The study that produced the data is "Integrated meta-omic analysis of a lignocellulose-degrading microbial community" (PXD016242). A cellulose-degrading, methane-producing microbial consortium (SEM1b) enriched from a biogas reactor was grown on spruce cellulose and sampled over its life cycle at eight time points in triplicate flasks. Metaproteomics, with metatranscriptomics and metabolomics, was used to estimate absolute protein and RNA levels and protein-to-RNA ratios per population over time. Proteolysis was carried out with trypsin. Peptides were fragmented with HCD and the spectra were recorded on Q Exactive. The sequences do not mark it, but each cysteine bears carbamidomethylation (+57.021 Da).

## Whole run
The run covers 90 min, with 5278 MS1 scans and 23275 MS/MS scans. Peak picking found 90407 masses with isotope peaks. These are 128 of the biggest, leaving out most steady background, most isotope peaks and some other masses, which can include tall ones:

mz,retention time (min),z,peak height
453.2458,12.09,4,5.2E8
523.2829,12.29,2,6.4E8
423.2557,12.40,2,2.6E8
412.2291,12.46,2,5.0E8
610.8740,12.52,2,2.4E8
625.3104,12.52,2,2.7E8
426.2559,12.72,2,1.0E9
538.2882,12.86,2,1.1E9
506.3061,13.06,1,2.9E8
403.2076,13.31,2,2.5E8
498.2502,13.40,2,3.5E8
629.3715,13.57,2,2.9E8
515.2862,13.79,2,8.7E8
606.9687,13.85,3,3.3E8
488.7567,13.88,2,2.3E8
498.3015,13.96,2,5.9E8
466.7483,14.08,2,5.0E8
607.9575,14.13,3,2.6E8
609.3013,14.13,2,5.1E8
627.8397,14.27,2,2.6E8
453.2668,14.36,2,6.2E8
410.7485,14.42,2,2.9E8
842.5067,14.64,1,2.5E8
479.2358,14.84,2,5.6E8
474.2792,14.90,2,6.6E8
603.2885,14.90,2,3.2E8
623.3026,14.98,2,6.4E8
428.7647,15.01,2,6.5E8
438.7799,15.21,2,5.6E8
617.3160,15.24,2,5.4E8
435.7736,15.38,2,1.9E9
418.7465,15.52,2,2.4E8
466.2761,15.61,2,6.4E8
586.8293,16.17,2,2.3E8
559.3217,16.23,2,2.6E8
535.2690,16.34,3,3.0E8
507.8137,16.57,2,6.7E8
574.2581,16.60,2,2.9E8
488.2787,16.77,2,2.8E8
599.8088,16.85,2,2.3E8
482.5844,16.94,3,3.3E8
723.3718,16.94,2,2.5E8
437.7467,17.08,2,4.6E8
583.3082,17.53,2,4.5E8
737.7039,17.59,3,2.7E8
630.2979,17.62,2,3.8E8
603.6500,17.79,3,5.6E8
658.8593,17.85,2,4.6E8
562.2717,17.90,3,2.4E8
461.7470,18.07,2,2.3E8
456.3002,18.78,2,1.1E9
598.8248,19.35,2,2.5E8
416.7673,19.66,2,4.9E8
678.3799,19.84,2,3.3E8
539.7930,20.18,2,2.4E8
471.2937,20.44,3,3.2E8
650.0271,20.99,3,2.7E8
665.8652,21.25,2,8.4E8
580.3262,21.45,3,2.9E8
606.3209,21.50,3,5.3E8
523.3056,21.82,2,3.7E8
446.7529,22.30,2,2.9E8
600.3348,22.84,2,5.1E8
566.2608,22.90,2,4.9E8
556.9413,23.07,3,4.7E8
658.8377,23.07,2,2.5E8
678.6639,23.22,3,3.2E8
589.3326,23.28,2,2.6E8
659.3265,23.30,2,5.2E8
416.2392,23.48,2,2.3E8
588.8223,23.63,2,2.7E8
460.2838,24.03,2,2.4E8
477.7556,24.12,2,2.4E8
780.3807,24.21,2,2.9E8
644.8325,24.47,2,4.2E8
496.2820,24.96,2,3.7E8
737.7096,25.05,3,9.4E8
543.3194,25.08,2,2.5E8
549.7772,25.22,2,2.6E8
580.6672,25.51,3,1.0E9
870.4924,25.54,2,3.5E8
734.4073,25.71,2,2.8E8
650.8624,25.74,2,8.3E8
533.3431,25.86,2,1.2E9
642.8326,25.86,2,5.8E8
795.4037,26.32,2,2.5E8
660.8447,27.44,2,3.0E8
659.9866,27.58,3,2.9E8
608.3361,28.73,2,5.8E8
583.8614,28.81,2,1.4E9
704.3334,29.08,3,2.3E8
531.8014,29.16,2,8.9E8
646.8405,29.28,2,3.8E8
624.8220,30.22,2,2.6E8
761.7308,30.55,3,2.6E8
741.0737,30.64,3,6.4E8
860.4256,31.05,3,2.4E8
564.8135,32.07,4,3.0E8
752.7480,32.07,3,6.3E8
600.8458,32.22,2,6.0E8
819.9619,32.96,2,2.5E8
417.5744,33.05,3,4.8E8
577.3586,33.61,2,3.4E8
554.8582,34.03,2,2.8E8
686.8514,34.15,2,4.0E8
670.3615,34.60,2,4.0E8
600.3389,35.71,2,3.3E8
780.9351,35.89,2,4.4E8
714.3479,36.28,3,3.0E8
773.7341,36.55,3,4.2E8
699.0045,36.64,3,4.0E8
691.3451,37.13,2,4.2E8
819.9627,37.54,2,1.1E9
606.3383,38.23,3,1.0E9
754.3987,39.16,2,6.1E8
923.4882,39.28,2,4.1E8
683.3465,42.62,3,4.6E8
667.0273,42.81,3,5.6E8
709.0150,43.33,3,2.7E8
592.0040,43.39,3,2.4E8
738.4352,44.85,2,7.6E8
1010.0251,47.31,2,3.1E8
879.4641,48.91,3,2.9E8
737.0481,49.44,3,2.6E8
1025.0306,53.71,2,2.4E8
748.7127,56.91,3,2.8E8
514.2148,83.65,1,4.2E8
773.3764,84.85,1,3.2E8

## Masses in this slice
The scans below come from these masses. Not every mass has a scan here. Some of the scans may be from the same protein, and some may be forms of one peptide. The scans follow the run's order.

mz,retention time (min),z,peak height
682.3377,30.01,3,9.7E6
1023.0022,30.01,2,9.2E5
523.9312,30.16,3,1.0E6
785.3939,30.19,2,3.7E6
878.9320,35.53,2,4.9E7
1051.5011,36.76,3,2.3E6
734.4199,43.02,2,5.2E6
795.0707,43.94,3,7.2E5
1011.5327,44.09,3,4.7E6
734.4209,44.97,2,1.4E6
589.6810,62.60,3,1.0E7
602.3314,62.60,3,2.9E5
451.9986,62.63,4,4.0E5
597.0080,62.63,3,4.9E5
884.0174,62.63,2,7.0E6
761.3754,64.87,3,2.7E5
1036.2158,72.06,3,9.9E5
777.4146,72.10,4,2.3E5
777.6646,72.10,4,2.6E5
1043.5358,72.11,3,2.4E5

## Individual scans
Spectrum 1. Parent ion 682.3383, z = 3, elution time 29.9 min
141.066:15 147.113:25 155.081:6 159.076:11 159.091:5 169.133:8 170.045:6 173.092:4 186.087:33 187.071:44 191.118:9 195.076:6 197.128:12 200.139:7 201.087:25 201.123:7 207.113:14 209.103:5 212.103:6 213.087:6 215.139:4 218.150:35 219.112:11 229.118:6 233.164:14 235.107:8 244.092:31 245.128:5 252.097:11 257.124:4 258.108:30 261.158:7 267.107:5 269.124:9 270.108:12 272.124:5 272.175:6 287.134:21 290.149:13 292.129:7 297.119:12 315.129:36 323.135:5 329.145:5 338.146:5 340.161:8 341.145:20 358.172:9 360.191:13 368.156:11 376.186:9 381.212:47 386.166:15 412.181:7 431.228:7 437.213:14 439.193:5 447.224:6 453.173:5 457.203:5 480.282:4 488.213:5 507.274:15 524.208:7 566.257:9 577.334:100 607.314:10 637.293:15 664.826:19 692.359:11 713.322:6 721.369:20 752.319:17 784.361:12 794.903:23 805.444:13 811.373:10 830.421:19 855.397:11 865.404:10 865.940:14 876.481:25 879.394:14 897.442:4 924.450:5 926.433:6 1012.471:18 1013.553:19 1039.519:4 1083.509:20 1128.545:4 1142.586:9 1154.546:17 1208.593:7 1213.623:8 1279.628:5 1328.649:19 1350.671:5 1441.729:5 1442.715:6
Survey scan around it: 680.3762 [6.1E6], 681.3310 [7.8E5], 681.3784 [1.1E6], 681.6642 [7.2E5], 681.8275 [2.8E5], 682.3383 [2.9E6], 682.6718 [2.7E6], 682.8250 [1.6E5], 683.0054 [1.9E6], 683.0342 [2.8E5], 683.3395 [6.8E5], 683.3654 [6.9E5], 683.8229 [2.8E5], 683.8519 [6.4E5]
Peak annotations: 147.11 y1; 159.08 internal GE-CO; 169.13 internal PV-CO; 173.09 internal EA-CO; 186.09 b3; 187.07 internal GE; 191.12 internal AF-CO; 197.13 internal PV; 200.14 y2-H2O; 201.09 internal EA; 201.12 y2-NH3; 209.10 internal HA; 213.09 internal DP; 218.15 y2; 219.11 internal AF; 229.12 internal ID; 233.16 internal FI-CO; 244.09 internal GGE; 258.11 internal GEA; 261.16 internal FI; 267.11 internal EH; 272.12 internal EAA; 287.13 a4; 290.15 internal AAF; 297.12 b4-H2O; 315.13 b4; 329.15 internal GEAA; 338.15 internal AEH; 358.17 a5; 360.19 internal PVY; 368.16 b5-H2O; 376.19 internal FID; 381.21 y3; 386.17 b5; 431.23 internal PVYA; 437.21 internal HALD; 439.19 b6-H2O; 447.22 internal AFID; 453.17 internal DAEH; 457.20 b6; 480.28 y4; 507.27 y9^2; 577.33 y5; 607.31 y11^2; 664.83 y12^2; 692.36 y6; 721.37 y13^2; 794.90 y14^2; 805.44 y7; 830.42 y15^2; 865.94 y16^2; 876.48 y8; 1142.59 y10; 1213.62 y11; 1328.65 y12; 1441.73 y13
Potential peptides: {"AGGEAAFIDAEHALDPVYAK": "99%"}
Likely co-fragmented peptide: AYGFIGSYGWGGK [z=2] - 235.11 b2; 292.13 b3; 811.37 y8; 924.45 y9; 1128.55 y11

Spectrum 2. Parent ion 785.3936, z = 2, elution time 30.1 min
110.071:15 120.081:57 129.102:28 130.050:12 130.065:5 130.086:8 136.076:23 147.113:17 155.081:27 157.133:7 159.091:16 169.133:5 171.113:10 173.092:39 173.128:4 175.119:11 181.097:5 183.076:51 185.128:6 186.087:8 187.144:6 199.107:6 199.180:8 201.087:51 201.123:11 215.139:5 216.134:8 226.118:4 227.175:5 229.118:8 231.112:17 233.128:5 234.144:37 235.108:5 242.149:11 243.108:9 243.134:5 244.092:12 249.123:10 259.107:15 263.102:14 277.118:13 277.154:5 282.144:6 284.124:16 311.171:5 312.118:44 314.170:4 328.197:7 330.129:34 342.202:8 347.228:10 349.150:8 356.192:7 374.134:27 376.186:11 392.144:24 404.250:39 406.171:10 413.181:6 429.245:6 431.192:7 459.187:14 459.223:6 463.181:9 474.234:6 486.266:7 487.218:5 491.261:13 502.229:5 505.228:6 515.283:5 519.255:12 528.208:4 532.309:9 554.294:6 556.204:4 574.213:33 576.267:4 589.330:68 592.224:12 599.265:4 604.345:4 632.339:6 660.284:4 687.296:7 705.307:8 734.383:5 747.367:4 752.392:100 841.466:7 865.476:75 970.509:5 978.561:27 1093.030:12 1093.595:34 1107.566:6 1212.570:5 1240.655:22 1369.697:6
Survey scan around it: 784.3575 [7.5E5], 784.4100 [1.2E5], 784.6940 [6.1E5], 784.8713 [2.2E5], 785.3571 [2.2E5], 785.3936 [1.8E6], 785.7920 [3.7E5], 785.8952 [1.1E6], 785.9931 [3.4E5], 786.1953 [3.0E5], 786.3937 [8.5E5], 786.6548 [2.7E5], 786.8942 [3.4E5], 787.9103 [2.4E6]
Peak annotations: 120.08 immonium F; 129.10 y1-H2O; 130.09 y1-NH3; 136.08 immonium Y; 147.11 y1; 171.11 internal GI; 173.09 a2; 173.13 internal IS-CO; 183.08 b2-H2O; 186.09 internal GQ; 199.18 internal II-CO; 201.09 b2; 201.12 internal IS; 216.13 y2-H2O; 227.18 internal II; 229.12 internal DI; 234.14 y2; 235.11 internal FD-CO; 243.11 internal GQG; 249.12 internal EF-CO; 259.11 internal EF-H2O; 263.10 internal FD; 277.12 internal EF; 277.15 internal IY; 312.12 b3-H2O; 330.13 b3; 342.20 internal DII; 347.23 y3; 349.15 internal YGQ; 356.19 internal GQGI; 374.13 internal EFD-H2O; 376.19 internal FDI; 392.14 internal EFD; 404.25 y4; 406.17 internal YGQG; 459.19 b4-H2O; 463.18 internal AEFD; 505.23 internal EFDI; 515.28 y5-NH3; 532.31 y5; 574.21 b5-H2O; 589.33 y6; 592.22 b5; 687.30 b6-H2O; 705.31 b6; 734.38 y7-H2O; 752.39 y7; 865.48 y8; 978.56 y9; 1093.60 y10; 1240.66 y11; 1369.70 y12
Potential peptides: {"EAEFDIIYGQGISK": "99%"}
Likely co-fragmented peptide: GDAIGEVMFYGPGAGK [z=2] - 244.09 b3; 429.25 y5; 486.27 y6; 1212.57 y12

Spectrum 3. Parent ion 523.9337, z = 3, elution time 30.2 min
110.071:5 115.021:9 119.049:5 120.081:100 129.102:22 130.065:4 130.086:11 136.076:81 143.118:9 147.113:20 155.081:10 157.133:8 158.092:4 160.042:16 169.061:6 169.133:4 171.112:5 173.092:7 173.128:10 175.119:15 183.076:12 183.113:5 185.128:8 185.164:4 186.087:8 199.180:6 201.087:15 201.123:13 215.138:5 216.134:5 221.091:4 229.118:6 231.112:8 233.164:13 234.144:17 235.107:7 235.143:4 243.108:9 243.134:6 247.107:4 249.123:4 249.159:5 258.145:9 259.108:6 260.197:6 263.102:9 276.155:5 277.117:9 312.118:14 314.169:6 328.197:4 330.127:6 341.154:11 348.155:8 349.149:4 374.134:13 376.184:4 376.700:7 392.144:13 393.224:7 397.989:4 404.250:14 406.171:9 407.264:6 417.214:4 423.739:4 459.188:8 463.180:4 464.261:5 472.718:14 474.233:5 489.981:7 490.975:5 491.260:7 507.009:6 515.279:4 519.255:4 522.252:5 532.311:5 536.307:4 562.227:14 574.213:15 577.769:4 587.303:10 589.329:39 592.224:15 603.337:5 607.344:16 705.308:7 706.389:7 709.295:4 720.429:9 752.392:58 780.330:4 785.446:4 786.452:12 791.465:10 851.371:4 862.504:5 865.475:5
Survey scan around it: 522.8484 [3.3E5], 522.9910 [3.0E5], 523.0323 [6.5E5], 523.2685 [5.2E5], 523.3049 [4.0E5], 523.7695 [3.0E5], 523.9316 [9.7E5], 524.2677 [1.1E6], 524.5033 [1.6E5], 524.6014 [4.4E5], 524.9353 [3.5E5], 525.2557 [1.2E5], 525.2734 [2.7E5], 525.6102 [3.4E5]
The same neutral mass as scan 2, at another charge and at about the same time. The peaks in common include scan 2's b6, y1, y2, y4, y5, y6, y7 and y8.
Peak annotations: 120.08 immonium F; 129.10 y1-H2O; 130.09 y1-NH3; 136.08 immonium Y; 143.12 internal GI-CO; 147.11 y1; 158.09 internal GQ-CO; 171.11 internal GI; 173.09 a2; 173.13 internal IS-CO; 183.08 b2-H2O; 183.11 internal IS-H2O; 186.09 internal GQ; 201.09 b2; 201.12 internal IS; 216.13 y2-H2O; 221.09 internal YG; 229.12 internal DI; 234.14 y2; 235.11 internal FD-CO; 243.11 internal GQG; 249.12 internal EF-CO; 258.15 y5-NH3^2; 259.11 internal EF-H2O; 263.10 internal FD; 277.12 internal EF; 312.12 b3-H2O; 330.13 b3; 348.16 internal AEF; 349.15 internal YGQ; 374.13 internal EFD-H2O; 376.18 internal FDI; 376.70 y7^2; 392.14 internal EFD; 404.25 y4; 406.17 internal YGQG; 459.19 b4-H2O; 463.18 internal AEFD; 515.28 y5-NH3; 532.31 y5; 574.21 b5-H2O; 589.33 y6; 592.22 b5; 705.31 b6; 752.39 y7; 865.48 y8
Potential peptides: {"EAEFDIIYGQGISK": "99%"}

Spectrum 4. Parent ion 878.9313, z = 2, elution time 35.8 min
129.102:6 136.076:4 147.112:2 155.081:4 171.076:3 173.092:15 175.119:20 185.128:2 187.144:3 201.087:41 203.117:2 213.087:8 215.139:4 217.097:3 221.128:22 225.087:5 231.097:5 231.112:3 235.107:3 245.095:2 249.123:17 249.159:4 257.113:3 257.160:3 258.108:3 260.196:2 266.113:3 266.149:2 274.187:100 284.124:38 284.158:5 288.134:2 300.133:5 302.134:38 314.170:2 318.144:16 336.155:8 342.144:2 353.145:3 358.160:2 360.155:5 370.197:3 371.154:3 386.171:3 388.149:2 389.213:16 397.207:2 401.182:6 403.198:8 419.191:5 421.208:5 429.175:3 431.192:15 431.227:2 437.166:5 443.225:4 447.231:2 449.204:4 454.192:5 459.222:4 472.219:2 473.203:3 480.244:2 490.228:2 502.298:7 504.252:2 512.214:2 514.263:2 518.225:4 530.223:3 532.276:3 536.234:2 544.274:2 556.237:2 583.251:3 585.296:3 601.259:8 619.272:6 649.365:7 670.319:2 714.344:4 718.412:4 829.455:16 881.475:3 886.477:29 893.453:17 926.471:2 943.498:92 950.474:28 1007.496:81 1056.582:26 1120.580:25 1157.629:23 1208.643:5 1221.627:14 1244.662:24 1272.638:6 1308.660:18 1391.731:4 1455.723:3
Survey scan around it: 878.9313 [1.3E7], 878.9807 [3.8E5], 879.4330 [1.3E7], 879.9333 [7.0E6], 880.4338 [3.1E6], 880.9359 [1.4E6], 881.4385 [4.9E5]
Peak annotations: none made
Potential peptides: no confident match

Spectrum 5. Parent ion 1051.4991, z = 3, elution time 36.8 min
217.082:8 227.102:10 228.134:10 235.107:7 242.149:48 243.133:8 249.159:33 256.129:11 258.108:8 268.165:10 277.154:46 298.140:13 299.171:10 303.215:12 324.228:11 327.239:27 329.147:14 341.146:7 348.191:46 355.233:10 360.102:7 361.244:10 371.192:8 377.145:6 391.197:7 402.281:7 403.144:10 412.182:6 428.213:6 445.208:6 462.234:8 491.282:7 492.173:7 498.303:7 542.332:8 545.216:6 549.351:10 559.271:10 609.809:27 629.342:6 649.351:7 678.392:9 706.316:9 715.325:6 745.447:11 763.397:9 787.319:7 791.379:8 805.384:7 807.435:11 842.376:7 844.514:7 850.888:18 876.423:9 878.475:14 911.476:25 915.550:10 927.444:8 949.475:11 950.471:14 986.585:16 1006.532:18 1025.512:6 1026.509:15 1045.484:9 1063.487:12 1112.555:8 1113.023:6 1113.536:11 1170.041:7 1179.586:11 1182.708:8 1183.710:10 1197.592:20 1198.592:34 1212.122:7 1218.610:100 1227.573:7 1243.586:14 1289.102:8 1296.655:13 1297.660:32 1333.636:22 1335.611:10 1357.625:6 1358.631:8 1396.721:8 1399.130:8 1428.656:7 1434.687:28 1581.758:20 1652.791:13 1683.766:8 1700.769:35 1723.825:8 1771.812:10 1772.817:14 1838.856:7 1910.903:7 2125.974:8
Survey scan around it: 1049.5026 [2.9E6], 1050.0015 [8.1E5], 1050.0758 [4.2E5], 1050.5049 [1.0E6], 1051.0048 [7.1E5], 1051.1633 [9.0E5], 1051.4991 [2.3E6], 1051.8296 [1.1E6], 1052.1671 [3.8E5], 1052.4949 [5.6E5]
Peak annotations: 242.15 b3; 258.11 internal ADA; 303.22 y2; 327.24 a4; 329.15 internal DVN; 341.15 internal PDQ; 355.23 b4; 360.10 internal EDD; 371.19 internal AGIE; 391.20 internal AAFT; 402.28 y3; 403.14 internal SEAD; 412.18 internal PDQA; 428.21 internal DVNV; 549.35 y4; 609.81 y10^2; 678.39 y5; 791.38 y13^2; 807.44 y6; 878.48 y7; 927.44 b9; 1006.53 y8; 1026.51 b10; 1045.48 precursor-NH3^3; 1063.49 y19^2; 1113.02 y20^2; 1113.54 b11; 1170.04 y21^2; 1218.61 y10; 1333.64 y11; 1399.13 y25^2; 1428.66 b14; 1434.69 y12; 1581.76 y13; 1652.79 y14; 1700.77 b17-NH3; 1723.83 y15; 1838.86 y16; 2125.97 y19
Potential peptides: {"LAGIEDDVNVSEADAAFTDPDQAEEFVKR as its M+1 isotope": "99%"}

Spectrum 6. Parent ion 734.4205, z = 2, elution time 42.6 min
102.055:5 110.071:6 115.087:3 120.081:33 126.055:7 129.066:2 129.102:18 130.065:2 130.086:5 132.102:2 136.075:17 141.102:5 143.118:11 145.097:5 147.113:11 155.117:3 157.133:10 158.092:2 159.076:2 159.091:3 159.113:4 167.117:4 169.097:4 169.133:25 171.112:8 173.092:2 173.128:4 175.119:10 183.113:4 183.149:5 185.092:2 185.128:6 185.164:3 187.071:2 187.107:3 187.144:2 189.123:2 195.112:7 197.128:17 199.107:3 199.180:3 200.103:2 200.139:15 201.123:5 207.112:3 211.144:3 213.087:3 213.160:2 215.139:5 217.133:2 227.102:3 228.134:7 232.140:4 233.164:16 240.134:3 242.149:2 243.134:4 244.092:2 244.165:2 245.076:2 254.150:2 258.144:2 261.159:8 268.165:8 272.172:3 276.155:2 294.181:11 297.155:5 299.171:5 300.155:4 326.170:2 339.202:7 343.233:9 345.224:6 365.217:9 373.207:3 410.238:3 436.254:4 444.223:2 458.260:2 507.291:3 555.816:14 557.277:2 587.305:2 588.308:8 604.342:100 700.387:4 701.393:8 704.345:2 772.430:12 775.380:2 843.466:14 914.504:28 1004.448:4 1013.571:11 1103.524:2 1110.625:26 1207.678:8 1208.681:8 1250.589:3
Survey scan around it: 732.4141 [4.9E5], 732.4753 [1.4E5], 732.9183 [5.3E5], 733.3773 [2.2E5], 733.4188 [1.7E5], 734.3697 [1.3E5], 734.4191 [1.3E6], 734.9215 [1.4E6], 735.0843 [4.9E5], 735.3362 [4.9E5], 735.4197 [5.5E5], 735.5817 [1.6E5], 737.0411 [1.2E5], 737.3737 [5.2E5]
Peak annotations: 102.06 immonium E; 120.08 immonium F; 143.12 internal VA-CO; 157.13 internal AL-CO; 158.09 y1-NH3; 167.12 internal PP-CO; 169.13 internal PV-CO; 171.11 internal VA; 175.12 y1; 185.13 internal AL; 195.11 internal PP; 197.13 internal PV; 200.14 internal LN-CO; 215.14 internal EI-CO; 228.13 internal LN; 232.14 y2; 233.16 a2; 242.15 internal VAA; 243.13 internal EI; 244.09 internal NE; 261.16 b2; 268.17 internal PVA; 294.18 internal PPV; 299.17 internal ALN; 300.16 internal EIG; 339.20 internal PVAA; 345.22 y3; 365.22 internal PPVA; 410.24 internal PVAAA; 436.25 internal PPVAA; 507.29 y10^2; 555.82 y11^2; 588.31 y5; 604.34 y12^2; 701.39 y6; 772.43 y7; 843.47 y8; 914.50 y9; 1013.57 y10; 1110.63 y11; 1207.68 y12; 1208.68 y12+i
Potential peptides: {"LFPPVAAALNEIGR": "99%"}

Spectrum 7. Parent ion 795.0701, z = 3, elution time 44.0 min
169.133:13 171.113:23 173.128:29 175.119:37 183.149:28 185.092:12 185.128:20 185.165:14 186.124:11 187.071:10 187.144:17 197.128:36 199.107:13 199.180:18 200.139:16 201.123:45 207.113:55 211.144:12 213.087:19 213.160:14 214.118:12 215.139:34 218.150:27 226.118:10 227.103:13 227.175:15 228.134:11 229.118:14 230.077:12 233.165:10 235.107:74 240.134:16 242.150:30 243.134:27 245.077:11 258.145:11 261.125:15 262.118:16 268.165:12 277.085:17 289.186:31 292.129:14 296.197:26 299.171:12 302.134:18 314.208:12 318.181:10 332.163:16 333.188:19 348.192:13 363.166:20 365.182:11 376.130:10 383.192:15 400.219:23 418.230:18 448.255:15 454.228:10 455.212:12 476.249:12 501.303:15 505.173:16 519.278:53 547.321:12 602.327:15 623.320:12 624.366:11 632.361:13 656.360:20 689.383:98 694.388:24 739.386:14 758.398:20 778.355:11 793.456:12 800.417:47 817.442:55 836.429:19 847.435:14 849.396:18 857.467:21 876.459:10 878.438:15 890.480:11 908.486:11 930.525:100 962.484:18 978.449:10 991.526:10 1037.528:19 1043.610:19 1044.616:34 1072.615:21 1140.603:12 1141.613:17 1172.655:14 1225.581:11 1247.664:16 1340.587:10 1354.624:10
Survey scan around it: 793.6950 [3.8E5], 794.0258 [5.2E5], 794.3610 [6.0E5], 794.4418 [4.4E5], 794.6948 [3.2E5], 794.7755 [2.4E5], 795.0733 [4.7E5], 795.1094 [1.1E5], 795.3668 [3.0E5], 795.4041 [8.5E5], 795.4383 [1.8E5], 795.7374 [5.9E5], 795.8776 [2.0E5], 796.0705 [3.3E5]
Peak annotations: 200.14 y2-H2O; 201.12 y2-NH3; 207.11 a2; 218.15 y2; 235.11 b2; 242.15 internal AIG; 289.19 y3; 299.17 internal IQG; 302.13 internal TEA; 348.19 b3; 376.13 internal NNM(ox); 400.22 y4-H2O; 418.23 y4; 448.26 a5; 476.25 b5; 505.17 internal NNM(ox)E; 519.28 y5; 623.32 b6; 632.36 y6; 689.38 y7; 800.42 y8-NH3; 817.44 y8; 836.43 b8; 930.53 y9; 1043.61 y10; 1172.66 y11; 1340.59 b12
Potential peptides: {"YAIGAFNVNNM(ox)EIIQGITEAAK": "99%"}

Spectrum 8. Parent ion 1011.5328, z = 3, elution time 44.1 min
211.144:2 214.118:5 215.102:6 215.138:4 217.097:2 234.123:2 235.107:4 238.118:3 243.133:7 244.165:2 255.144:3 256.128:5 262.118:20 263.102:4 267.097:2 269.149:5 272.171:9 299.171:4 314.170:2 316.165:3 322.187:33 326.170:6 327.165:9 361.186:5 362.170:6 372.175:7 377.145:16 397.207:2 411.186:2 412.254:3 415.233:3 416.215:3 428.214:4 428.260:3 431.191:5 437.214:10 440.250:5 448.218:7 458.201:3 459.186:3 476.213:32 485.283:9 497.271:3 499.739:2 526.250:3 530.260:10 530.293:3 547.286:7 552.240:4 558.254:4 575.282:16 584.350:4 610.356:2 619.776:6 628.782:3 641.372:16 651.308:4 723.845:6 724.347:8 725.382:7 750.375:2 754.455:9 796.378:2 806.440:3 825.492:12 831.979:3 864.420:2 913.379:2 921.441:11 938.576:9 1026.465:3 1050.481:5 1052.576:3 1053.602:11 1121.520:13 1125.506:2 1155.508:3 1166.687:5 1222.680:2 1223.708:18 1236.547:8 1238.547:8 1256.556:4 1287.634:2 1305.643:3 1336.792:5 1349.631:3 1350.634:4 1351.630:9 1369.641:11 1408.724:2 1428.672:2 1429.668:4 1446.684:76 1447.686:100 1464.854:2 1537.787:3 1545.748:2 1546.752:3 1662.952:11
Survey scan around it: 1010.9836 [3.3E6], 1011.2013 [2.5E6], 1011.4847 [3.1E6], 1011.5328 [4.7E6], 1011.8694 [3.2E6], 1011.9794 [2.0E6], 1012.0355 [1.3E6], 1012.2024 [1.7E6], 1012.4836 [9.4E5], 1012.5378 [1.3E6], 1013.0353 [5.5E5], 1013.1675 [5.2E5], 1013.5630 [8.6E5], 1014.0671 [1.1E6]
Peak annotations: 214.12 internal GVG; 238.12 internal PTG-H2O; 255.14 y2-NH3; 256.13 internal PTG; 272.17 y2; 299.17 internal GALG; 327.17 internal PTGA; 428.26 y4; 440.25 internal PTGAL; 485.28 y5; 497.27 internal PTGALG; 584.35 y6; 619.78 b11-H2O^2; 628.78 b11^2; 641.37 y7; 754.46 y8; 825.49 y9; 831.98 y18^2; 913.38 b8; 938.58 y10; 1026.47 b9; 1053.60 y11; 1155.51 b10; 1166.69 y12; 1223.71 y13; 1238.55 b11-H2O; 1256.56 b11; 1305.64 b12-CH4SO; 1336.79 y14; 1351.63 b12-H2O; 1369.64 b12; 1464.85 y16; 1662.95 y18
Potential peptides: {"LGENTHM(ox)NIETIPTGALGLDIALGVGGVPR as its M+1 isotope": "95%"}

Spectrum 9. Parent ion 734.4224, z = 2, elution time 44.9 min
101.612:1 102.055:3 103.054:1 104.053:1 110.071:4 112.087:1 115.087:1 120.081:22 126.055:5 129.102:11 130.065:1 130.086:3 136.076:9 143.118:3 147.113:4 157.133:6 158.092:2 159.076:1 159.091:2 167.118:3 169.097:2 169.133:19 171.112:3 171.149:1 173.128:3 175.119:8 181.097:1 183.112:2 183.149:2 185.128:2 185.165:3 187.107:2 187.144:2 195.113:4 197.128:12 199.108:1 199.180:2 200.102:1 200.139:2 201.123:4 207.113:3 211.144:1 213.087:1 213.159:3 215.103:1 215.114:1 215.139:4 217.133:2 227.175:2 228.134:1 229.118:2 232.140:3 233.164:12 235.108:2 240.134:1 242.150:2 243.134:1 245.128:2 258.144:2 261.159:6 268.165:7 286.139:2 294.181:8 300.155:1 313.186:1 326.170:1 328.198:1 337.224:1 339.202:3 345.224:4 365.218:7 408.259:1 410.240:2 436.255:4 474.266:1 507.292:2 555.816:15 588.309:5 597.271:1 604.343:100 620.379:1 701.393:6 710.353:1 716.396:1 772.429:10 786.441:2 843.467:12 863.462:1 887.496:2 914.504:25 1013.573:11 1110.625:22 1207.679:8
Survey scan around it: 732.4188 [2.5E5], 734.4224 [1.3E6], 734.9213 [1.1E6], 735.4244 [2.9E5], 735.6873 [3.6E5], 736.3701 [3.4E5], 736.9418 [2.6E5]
The same precursor as scan 6, but 2 min later. Recurring here: that scan's y8, y9, y10, y10^2, y11, y11^2, y12 and y12^2.
Peak annotations: 102.06 immonium E; 112.09 immonium R-NH3; 120.08 immonium F; 143.12 internal VA-CO; 157.13 internal AL-CO; 158.09 y1-NH3; 167.12 internal PP-CO; 169.13 internal PV-CO; 171.11 internal VA; 175.12 y1; 185.13 internal AL; 195.11 internal PP; 197.13 internal PV; 200.14 internal LN-CO; 215.11 y2-NH3; 215.14 internal EI-CO; 217.13 internal FP-CO; 228.13 internal LN; 232.14 y2; 233.16 a2; 242.15 internal VAA; 243.13 internal EI; 245.13 internal FP; 261.16 b2; 268.17 internal PVA; 294.18 internal PPV; 300.16 internal EIG; 313.19 internal VAAA; 328.20 y3-NH3; 339.20 internal PVAA; 345.22 y3; 365.22 internal PPVA; 410.24 internal PVAAA; 436.26 internal PPVAA; 474.27 y4; 507.29 y10^2; 555.82 y11^2; 588.31 y5; 604.34 y12^2; 701.39 y6; 772.43 y7; 843.47 y8; 914.50 y9; 1013.57 y10; 1110.63 y11; 1207.68 y12
Potential peptides: {"LFPPVAAALNEIGR": "99%"}

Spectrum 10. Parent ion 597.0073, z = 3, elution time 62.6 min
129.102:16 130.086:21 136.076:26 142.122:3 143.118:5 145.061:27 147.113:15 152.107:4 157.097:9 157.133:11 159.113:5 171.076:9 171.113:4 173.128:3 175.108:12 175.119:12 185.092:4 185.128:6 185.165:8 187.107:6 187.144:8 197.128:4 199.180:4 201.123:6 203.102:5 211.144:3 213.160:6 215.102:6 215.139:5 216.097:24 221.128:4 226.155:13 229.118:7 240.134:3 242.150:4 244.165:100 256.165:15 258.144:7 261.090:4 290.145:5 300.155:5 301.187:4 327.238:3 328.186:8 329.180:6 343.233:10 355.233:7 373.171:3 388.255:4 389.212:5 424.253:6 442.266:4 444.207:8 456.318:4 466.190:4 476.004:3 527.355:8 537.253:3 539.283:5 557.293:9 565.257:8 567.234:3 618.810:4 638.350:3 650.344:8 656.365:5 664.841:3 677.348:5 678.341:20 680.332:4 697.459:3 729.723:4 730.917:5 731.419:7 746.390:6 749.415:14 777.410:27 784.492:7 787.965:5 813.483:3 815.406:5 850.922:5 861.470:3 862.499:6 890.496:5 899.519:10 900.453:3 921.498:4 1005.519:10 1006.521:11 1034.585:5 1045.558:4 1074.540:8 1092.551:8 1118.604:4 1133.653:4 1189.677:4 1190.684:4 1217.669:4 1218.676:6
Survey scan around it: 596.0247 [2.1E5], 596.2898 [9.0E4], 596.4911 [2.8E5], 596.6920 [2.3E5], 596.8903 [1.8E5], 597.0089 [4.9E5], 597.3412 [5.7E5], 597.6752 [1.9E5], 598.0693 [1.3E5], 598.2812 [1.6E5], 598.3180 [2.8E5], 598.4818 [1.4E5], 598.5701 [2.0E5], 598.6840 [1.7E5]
Peak annotations: 129.10 y1-H2O; 130.09 y1-NH3; 143.12 internal VA-CO; 145.06 b2; 147.11 y1; 157.13 internal AI-CO; 159.11 internal SV-CO; 171.11 internal VA; 185.13 internal AI; 185.17 internal VI-CO; 187.11 internal SV; 197.13 internal VP; 201.12 internal ID-CO; 213.16 internal VI; 216.10 b3; 226.16 y2-H2O; 229.12 internal ID; 240.13 internal SVA-H2O; 242.15 internal GAI; 244.17 y2; 256.17 internal AAL; 258.14 internal SVA; 301.19 a4; 328.19 internal VID; 329.18 b4; 343.23 y3; 355.23 internal VAAL; 373.17 internal DSVA; 456.32 y4; 466.19 b5; 527.36 y5; 565.26 b6; 650.34 a7; 678.34 b7; 697.46 y7; 730.92 y14^2; 731.42 y14^2+i; 749.42 a8; 777.41 b8; 784.49 y8; 862.50 a9; 890.50 b9; 899.52 y9; 1005.52 b10; 1006.52 b10+i; 1074.54 b11-H2O; 1092.55 b11
Potential peptides: {"SGAIDVIVIDSVAALVPK, carrying a sodium ion in place of a proton (+21.982 Da) at an undetermined site": "90%"}

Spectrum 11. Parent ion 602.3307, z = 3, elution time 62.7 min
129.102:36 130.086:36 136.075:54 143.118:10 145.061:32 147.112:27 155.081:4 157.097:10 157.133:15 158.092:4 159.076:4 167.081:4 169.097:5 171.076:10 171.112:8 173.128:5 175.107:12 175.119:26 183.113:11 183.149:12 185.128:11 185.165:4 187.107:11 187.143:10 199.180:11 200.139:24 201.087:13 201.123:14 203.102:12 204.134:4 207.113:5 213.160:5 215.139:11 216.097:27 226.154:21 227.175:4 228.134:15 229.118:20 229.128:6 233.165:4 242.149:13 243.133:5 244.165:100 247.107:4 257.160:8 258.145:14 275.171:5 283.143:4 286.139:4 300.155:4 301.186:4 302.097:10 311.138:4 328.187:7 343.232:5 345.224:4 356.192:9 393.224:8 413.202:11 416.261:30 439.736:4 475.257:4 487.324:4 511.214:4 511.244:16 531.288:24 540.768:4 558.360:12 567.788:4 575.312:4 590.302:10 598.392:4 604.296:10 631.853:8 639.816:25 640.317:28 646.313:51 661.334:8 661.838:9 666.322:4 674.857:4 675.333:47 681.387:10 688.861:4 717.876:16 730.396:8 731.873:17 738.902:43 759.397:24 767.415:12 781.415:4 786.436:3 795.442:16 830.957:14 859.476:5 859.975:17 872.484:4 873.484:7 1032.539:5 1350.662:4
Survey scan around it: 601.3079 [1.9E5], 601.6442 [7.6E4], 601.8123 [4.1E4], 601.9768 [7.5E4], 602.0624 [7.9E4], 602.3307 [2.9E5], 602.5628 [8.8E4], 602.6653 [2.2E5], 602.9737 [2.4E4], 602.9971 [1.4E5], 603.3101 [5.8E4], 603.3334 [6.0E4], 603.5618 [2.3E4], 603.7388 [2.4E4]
Relative to scan 10, the neutral mass is about 15.97 Da heavier. The peaks in common include that scan's b2, b3, y1, y2 and y3. Moved by the same mass, divided by the ion's charge: that scan's y14^2 to 738.90.
Peak annotations: 129.10 y1-H2O; 130.09 y1-NH3; 145.06 b2; 147.11 y1; 216.10 b3; 226.15 y2-H2O; 242.15 internal GAI; 244.17 y2; 258.15 internal SVA; 300.16 internal AID; 328.19 internal IDV; 343.23 y3; 575.31 y11^2; 598.39 y6; 631.85 y12^2; 681.39 y13^2; 738.90 y14^2; 786.44 y15-H2O^2; 795.44 y15^2; 830.96 y16^2; 859.48 y17^2; 1032.54 y10-H2O
Potential peptides: {"SGAIDVIVIDSVAALVPK with a calcium ion in place of two protons (+37.947 Da); the site is not settled": "90%"}

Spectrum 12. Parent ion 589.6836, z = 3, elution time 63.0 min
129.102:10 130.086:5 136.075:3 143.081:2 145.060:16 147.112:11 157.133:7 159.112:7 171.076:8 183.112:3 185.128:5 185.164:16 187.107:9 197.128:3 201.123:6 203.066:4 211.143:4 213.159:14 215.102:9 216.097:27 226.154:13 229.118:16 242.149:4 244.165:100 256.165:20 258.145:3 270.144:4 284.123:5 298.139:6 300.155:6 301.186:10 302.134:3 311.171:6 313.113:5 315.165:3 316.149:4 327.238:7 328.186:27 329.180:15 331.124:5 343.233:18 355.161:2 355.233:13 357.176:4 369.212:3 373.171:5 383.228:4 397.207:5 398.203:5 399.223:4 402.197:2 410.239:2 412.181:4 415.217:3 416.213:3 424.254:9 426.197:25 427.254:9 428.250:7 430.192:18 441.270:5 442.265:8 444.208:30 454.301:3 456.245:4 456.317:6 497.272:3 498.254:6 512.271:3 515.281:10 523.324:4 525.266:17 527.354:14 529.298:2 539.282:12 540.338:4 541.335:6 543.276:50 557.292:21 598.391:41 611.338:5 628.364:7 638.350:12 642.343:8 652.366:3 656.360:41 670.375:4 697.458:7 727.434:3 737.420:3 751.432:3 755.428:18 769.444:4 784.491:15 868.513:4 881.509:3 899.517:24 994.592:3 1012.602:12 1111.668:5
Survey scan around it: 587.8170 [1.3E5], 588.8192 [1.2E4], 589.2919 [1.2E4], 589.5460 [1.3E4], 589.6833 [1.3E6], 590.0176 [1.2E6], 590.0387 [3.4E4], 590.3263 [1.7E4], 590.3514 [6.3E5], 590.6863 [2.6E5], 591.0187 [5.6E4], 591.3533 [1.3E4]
Compared with scan 10, this peptide measures about 21.97 Da lighter. Shared peaks include that scan's y1, y2, y3, y4, y5, y7, y8 and y9. Shifted by that mass: that scan's b5 to 444.21, b6 to 543.28, b7 to 656.36, b8 to 755.43, b9 to 868.51.
Peak annotations: 129.10 y1-H2O; 130.09 y1-NH3; 143.08 internal AA; 145.06 b2; 147.11 y1; 157.13 internal AI-CO; 159.11 internal SV-CO; 185.13 internal AI; 185.16 internal VI-CO; 187.11 internal SV; 197.13 internal VP; 201.12 internal ID-CO; 203.07 internal DS; 213.16 internal VI; 215.10 internal DV; 216.10 b3; 226.15 y2-H2O; 229.12 internal ID; 242.15 internal GAI; 244.17 y2; 256.17 internal AAL; 258.15 internal SVA; 284.12 internal DSV-H2O; 298.14 internal IDS-H2O; 300.16 internal AID; 301.19 a4; 302.13 internal DSV; 311.17 b4-H2O; 316.15 internal IDS; 328.19 internal IDV; 329.18 b4; 343.23 y3; 355.23 internal VAAL; 357.18 internal GAID; 373.17 internal DSVA; 399.22 internal AIDV; 415.22 internal VIDS; 416.21 a5; 426.20 b5-H2O; 427.25 internal DVIV; 441.27 internal IDVI; 444.21 b5; 456.32 y4; 515.28 a6; 525.27 b6-H2O; 527.35 y5; 543.28 b6; 598.39 y6; 628.36 a7; 638.35 b7-H2O; 656.36 b7; 697.46 y7; 727.43 a8; 737.42 b8-H2O; 755.43 b8; 784.49 y8; 868.51 b9; 881.51 y9-H2O; 899.52 y9; 994.59 y10-H2O; 1012.60 y10; 1111.67 y11
Potential peptides: {"SGAIDVIVIDSVAALVPK": "90%"}

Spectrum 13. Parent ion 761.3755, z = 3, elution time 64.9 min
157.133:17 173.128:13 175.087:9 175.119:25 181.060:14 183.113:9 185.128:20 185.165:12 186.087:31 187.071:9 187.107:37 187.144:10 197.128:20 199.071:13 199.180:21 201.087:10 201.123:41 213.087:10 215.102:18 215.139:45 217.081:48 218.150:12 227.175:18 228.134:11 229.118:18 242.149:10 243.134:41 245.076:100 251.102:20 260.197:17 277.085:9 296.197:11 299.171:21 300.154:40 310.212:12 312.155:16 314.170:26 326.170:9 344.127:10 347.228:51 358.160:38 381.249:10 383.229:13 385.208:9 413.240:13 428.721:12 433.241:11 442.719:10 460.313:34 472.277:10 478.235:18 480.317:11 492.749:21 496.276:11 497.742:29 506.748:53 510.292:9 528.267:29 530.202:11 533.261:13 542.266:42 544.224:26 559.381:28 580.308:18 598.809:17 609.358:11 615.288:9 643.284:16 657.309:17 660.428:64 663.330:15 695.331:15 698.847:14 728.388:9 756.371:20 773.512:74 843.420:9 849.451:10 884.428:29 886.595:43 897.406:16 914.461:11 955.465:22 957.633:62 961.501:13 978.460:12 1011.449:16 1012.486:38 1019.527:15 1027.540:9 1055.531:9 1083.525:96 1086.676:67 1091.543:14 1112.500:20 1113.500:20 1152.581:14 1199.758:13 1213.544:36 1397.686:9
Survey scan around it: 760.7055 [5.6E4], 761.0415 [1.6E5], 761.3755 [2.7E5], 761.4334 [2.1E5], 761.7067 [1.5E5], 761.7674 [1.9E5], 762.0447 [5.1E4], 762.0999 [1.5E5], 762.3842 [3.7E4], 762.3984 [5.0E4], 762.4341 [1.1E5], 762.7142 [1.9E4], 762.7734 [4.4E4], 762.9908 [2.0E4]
Peak annotations: none made
Potential peptides: not identified
Several fragments fit a peptide of similar m/z: SM(ox)TGHLLGAAGAIEAIITVLSIK [z=3] - 260.20 y2; 347.23 y3; 460.31 y4; 530.20 b5; 559.38 y5; 643.28 b6; 660.43 y6; 756.37 b7; 773.51 y7; 884.43 b9; 886.60 y8; 955.47 b10; 957.63 y9; 1012.49 b11; 1083.53 b12; 1086.68 y10; 1199.76 y11

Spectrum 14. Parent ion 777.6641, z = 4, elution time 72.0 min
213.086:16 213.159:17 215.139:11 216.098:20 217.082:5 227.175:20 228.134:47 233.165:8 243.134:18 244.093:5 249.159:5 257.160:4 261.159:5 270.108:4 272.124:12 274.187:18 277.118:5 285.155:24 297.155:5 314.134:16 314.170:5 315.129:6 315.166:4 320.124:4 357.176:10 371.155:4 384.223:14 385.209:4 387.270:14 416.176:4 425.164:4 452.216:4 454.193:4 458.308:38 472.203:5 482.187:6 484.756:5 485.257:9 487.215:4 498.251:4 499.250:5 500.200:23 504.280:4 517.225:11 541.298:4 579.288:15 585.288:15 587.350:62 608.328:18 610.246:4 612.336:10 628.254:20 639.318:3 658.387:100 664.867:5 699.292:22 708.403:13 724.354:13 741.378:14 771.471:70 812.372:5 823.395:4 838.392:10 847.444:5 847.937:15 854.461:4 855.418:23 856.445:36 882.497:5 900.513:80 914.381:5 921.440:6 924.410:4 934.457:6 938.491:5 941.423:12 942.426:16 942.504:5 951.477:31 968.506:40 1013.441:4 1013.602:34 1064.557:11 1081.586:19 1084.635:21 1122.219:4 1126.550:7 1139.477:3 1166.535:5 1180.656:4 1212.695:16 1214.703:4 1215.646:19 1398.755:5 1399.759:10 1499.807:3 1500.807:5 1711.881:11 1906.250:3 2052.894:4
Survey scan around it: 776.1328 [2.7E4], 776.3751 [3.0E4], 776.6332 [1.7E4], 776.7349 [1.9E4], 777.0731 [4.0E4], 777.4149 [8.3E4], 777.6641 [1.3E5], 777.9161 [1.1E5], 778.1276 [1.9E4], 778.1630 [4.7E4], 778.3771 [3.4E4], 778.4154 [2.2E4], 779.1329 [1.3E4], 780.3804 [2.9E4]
Peak annotations: 213.09 internal PD; 213.16 internal IV; 215.14 internal IE-CO; 216.10 internal SQ; 217.08 internal DT; 227.18 internal LI; 228.13 b2; 243.13 internal IE; 244.09 internal EN; 257.16 a3; 272.12 internal GVD; 274.19 y2; 285.16 b3; 297.16 internal VSQ-H2O; 314.13 internal PDT; 314.17 internal ALE; 315.13 internal GEQ; 315.17 internal VSQ; 357.18 internal IEN; 371.16 internal PDTG; 384.22 b4; 385.21 internal LGVD; 387.27 y3; 416.18 internal TGEQ; 458.31 y4; 472.20 internal DIEN; 499.25 b5; 500.20 internal PDTGE; 587.35 y5; 612.34 b6; 628.25 internal PDTGEQ; 658.39 y6; 724.35 b7-NH3; 741.38 b7; 771.47 y7; 838.39 b8-NH3; 847.44 y16-H2O^2; 847.94 y16-NH3^2; 855.42 b8; 856.45 y16^2; 882.50 y8-H2O; 900.51 y8; 951.48 b9-NH3; 968.51 b9; 1013.60 y9; 1064.56 b10-NH3; 1081.59 b10; 1084.64 y10; 1180.66 b11; 1212.70 y11; 1398.76 y13; 1399.76 y13+i; 1499.81 y14; 1500.81 y14+i; 1711.88 y16
Potential peptides: {"NLGVDIENLIVSQPDTGEQALEIAEALVR as its M+1 isotope": "98%"}

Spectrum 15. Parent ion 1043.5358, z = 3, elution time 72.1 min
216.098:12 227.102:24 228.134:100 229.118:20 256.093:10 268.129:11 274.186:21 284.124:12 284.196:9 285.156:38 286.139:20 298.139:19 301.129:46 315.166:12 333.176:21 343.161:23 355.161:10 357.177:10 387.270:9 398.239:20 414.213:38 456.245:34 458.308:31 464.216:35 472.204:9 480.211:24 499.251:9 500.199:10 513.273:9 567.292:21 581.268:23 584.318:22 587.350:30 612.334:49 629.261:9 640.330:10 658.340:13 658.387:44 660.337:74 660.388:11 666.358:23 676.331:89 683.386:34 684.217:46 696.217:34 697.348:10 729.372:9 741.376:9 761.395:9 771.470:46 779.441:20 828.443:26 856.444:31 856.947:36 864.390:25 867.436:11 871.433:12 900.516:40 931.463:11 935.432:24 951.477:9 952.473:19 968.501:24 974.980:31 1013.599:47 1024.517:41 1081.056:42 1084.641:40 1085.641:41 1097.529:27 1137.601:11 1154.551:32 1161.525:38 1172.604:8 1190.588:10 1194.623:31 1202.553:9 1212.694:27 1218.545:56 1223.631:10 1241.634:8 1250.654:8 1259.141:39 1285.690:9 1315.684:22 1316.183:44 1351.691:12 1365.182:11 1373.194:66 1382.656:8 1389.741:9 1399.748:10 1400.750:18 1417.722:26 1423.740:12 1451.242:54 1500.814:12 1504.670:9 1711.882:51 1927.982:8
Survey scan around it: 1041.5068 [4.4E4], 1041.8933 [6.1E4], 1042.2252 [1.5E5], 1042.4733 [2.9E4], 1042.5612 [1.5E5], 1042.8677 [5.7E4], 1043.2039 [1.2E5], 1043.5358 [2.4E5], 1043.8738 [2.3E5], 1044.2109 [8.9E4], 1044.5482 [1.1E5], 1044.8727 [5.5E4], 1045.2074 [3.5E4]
Peak annotations: 228.13 b2; 268.13 b3-NH3; 274.19 y2; 284.20 internal ALV; 285.16 b3; 315.17 internal VSQ; 357.18 internal IEN; 387.27 y3; 458.31 y4; 472.20 internal DIEN; 499.25 b5; 587.35 y5; 612.33 b6; 658.39 y6; 741.38 b7; 761.40 y14^2; 771.47 y7; 867.44 y16^2; 900.52 y8; 931.46 y17^2; 951.48 b9-NH3; 968.50 b9; 974.98 y18^2; 1013.60 y9; 1024.52 y19^2; 1081.06 y20^2; 1084.64 y10; 1085.64 y10+i; 1137.60 y21^2; 1194.62 y22^2; 1212.69 y11; 1250.65 b12-NH3; 1259.14 y23^2; 1315.68 y24^2; 1316.18 y24^2+i; 1373.19 y25^2; 1451.24 y27^2
Potential peptides: {"NLGVDIENLIVSQPDTGEQALEIAEALVR, carrying a sodium ion in place of a proton (+21.982 Da) at an undetermined site": "90%"}

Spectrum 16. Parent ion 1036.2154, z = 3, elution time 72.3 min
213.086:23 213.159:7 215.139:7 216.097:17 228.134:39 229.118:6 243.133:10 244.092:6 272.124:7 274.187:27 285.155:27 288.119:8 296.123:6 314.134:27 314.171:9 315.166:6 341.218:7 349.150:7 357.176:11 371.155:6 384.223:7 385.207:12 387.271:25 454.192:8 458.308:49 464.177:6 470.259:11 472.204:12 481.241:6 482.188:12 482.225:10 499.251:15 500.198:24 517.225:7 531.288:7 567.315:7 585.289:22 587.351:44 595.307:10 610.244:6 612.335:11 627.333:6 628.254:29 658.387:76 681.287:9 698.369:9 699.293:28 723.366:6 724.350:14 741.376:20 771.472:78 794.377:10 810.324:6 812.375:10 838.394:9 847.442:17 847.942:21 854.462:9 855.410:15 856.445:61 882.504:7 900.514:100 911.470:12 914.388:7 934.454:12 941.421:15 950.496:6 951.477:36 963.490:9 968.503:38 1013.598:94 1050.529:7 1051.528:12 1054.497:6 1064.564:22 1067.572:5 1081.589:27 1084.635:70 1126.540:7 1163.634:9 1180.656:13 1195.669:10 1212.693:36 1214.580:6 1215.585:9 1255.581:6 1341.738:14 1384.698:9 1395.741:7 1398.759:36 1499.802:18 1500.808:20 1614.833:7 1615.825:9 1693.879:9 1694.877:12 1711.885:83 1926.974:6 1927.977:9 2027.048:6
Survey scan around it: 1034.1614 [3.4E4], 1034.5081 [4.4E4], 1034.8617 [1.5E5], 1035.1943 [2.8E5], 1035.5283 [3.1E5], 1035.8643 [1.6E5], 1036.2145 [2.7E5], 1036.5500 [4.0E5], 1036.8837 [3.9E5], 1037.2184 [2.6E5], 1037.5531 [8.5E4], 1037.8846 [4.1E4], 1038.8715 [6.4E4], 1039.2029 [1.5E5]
Against scan 15, the neutral mass is about 21.96 Da lighter. Shared peaks include scan 15's y4, y5, y6, y7, y8, y9, y10 and y11. Moved by the same mass, divided by the ion's charge: that scan's y16^2 to 856.45.
Peak annotations: 213.09 internal PD; 213.16 internal IV; 215.14 internal IE-CO; 216.10 internal SQ; 228.13 b2; 229.12 internal DI; 243.13 internal IE; 244.09 internal EN; 272.12 internal GVD; 274.19 y2; 285.16 b3; 288.12 internal TGE; 296.12 internal PDT-H2O; 314.13 internal PDT; 314.17 internal ALE; 315.17 internal VSQ; 341.22 internal NLI; 357.18 internal IEN; 371.16 internal PDTG; 384.22 b4; 385.21 internal LGVD; 387.27 y3; 458.31 y4; 470.26 internal IENL; 472.20 internal DIEN; 481.24 b5-H2O; 482.23 b5-NH3; 499.25 b5; 500.20 internal PDTGE; 587.35 y5; 595.31 b6-NH3; 612.34 b6; 628.25 internal PDTGEQ; 658.39 y6; 723.37 b7-H2O; 724.35 b7-NH3; 741.38 b7; 771.47 y7; 838.39 b8-NH3; 847.44 y16-H2O^2; 847.94 y16-H2O^2+i; 856.45 y16^2; 882.50 y8-H2O; 900.51 y8; 911.47 y17-H2O^2; 950.50 b9-H2O; 951.48 b9-NH3; 968.50 b9; 1013.60 y9; 1064.56 b10-NH3; 1081.59 b10; 1084.64 y10; 1163.63 b11-NH3; 1180.66 b11; 1195.67 y11-NH3; 1212.69 y11; 1341.74 y12; 1395.74 b13; 1398.76 y13; 1499.80 y14; 1500.81 y14+i; 1614.83 y15; 1615.83 y15+i; 1693.88 y16-H2O; 1694.88 y16-H2O+i; 1711.89 y16; 1926.97 y18; 1927.98 y18+i
Potential peptides: {"NLGVDIENLIVSQPDTGEQALEIAEALVR": "99%"}

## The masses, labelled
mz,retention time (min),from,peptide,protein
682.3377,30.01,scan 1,AGGEAAFIDAEHALDPVYAK,recA
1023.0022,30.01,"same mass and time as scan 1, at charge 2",AGGEAAFIDAEHALDPVYAK,recA
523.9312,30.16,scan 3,EAEFDIIYGQGISK,recA
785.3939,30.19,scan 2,EAEFDIIYGQGISK,recA
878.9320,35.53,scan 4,unassigned,-
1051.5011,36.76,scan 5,LAGIEDDVNVSEADAAFTDPDQAEEFVKR as its M+1 isotope,Fructose-bisphosphate aldolase (A3DCA8)
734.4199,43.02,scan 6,LFPPVAAALNEIGR,norV
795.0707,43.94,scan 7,YAIGAFNVNNM(ox)EIIQGITEAAK,Fructose-bisphosphate aldolase (A3DCA8)
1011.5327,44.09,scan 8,LGENTHM(ox)NIETIPTGALGLDIALGVGGVPR as its M+1 isotope,recA
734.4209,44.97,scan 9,LFPPVAAALNEIGR,norV
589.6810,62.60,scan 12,SGAIDVIVIDSVAALVPK,recA
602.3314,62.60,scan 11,SGAIDVIVIDSVAALVPK with a calcium ion in place of two protons (+37.947 Da); the site is not settled,recA
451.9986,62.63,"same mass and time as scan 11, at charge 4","SGAIDVIVIDSVAALVPK and a calcium ion in place of two protons (+37.947 Da), position not fixed by the fragments",recA
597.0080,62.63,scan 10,SGAIDVIVIDSVAALVPK with a sodium ion in place of a proton (+21.982 Da) (unlocalised),recA
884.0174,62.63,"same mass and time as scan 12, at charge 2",SGAIDVIVIDSVAALVPK,recA
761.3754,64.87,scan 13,unassigned,-
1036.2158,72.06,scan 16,NLGVDIENLIVSQPDTGEQALEIAEALVR,recA
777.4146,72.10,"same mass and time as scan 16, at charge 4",NLGVDIENLIVSQPDTGEQALEIAEALVR,recA
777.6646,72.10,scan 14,NLGVDIENLIVSQPDTGEQALEIAEALVR as its M+1 isotope,recA
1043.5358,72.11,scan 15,NLGVDIENLIVSQPDTGEQALEIAEALVR with a sodium ion in place of a proton (+21.982 Da); the site is not settled,recA

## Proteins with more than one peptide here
- Scans 1, 2, 3, 8, 10, 11, 12, 14, 15 and 16: 5 peptides of Protein RecA (recA, A3DEA3, Acetivibrio thermocellus). These scans cover residues 27-56, 84-150 and 255-268 of its 349 residues.
- Scans 5 and 7: 2 peptides of Fructose-bisphosphate aldolase (Cthe_0349, A3DCA8, Acetivibrio thermocellus). These scans cover residues 18-39 and 138-166 of its 309 residues.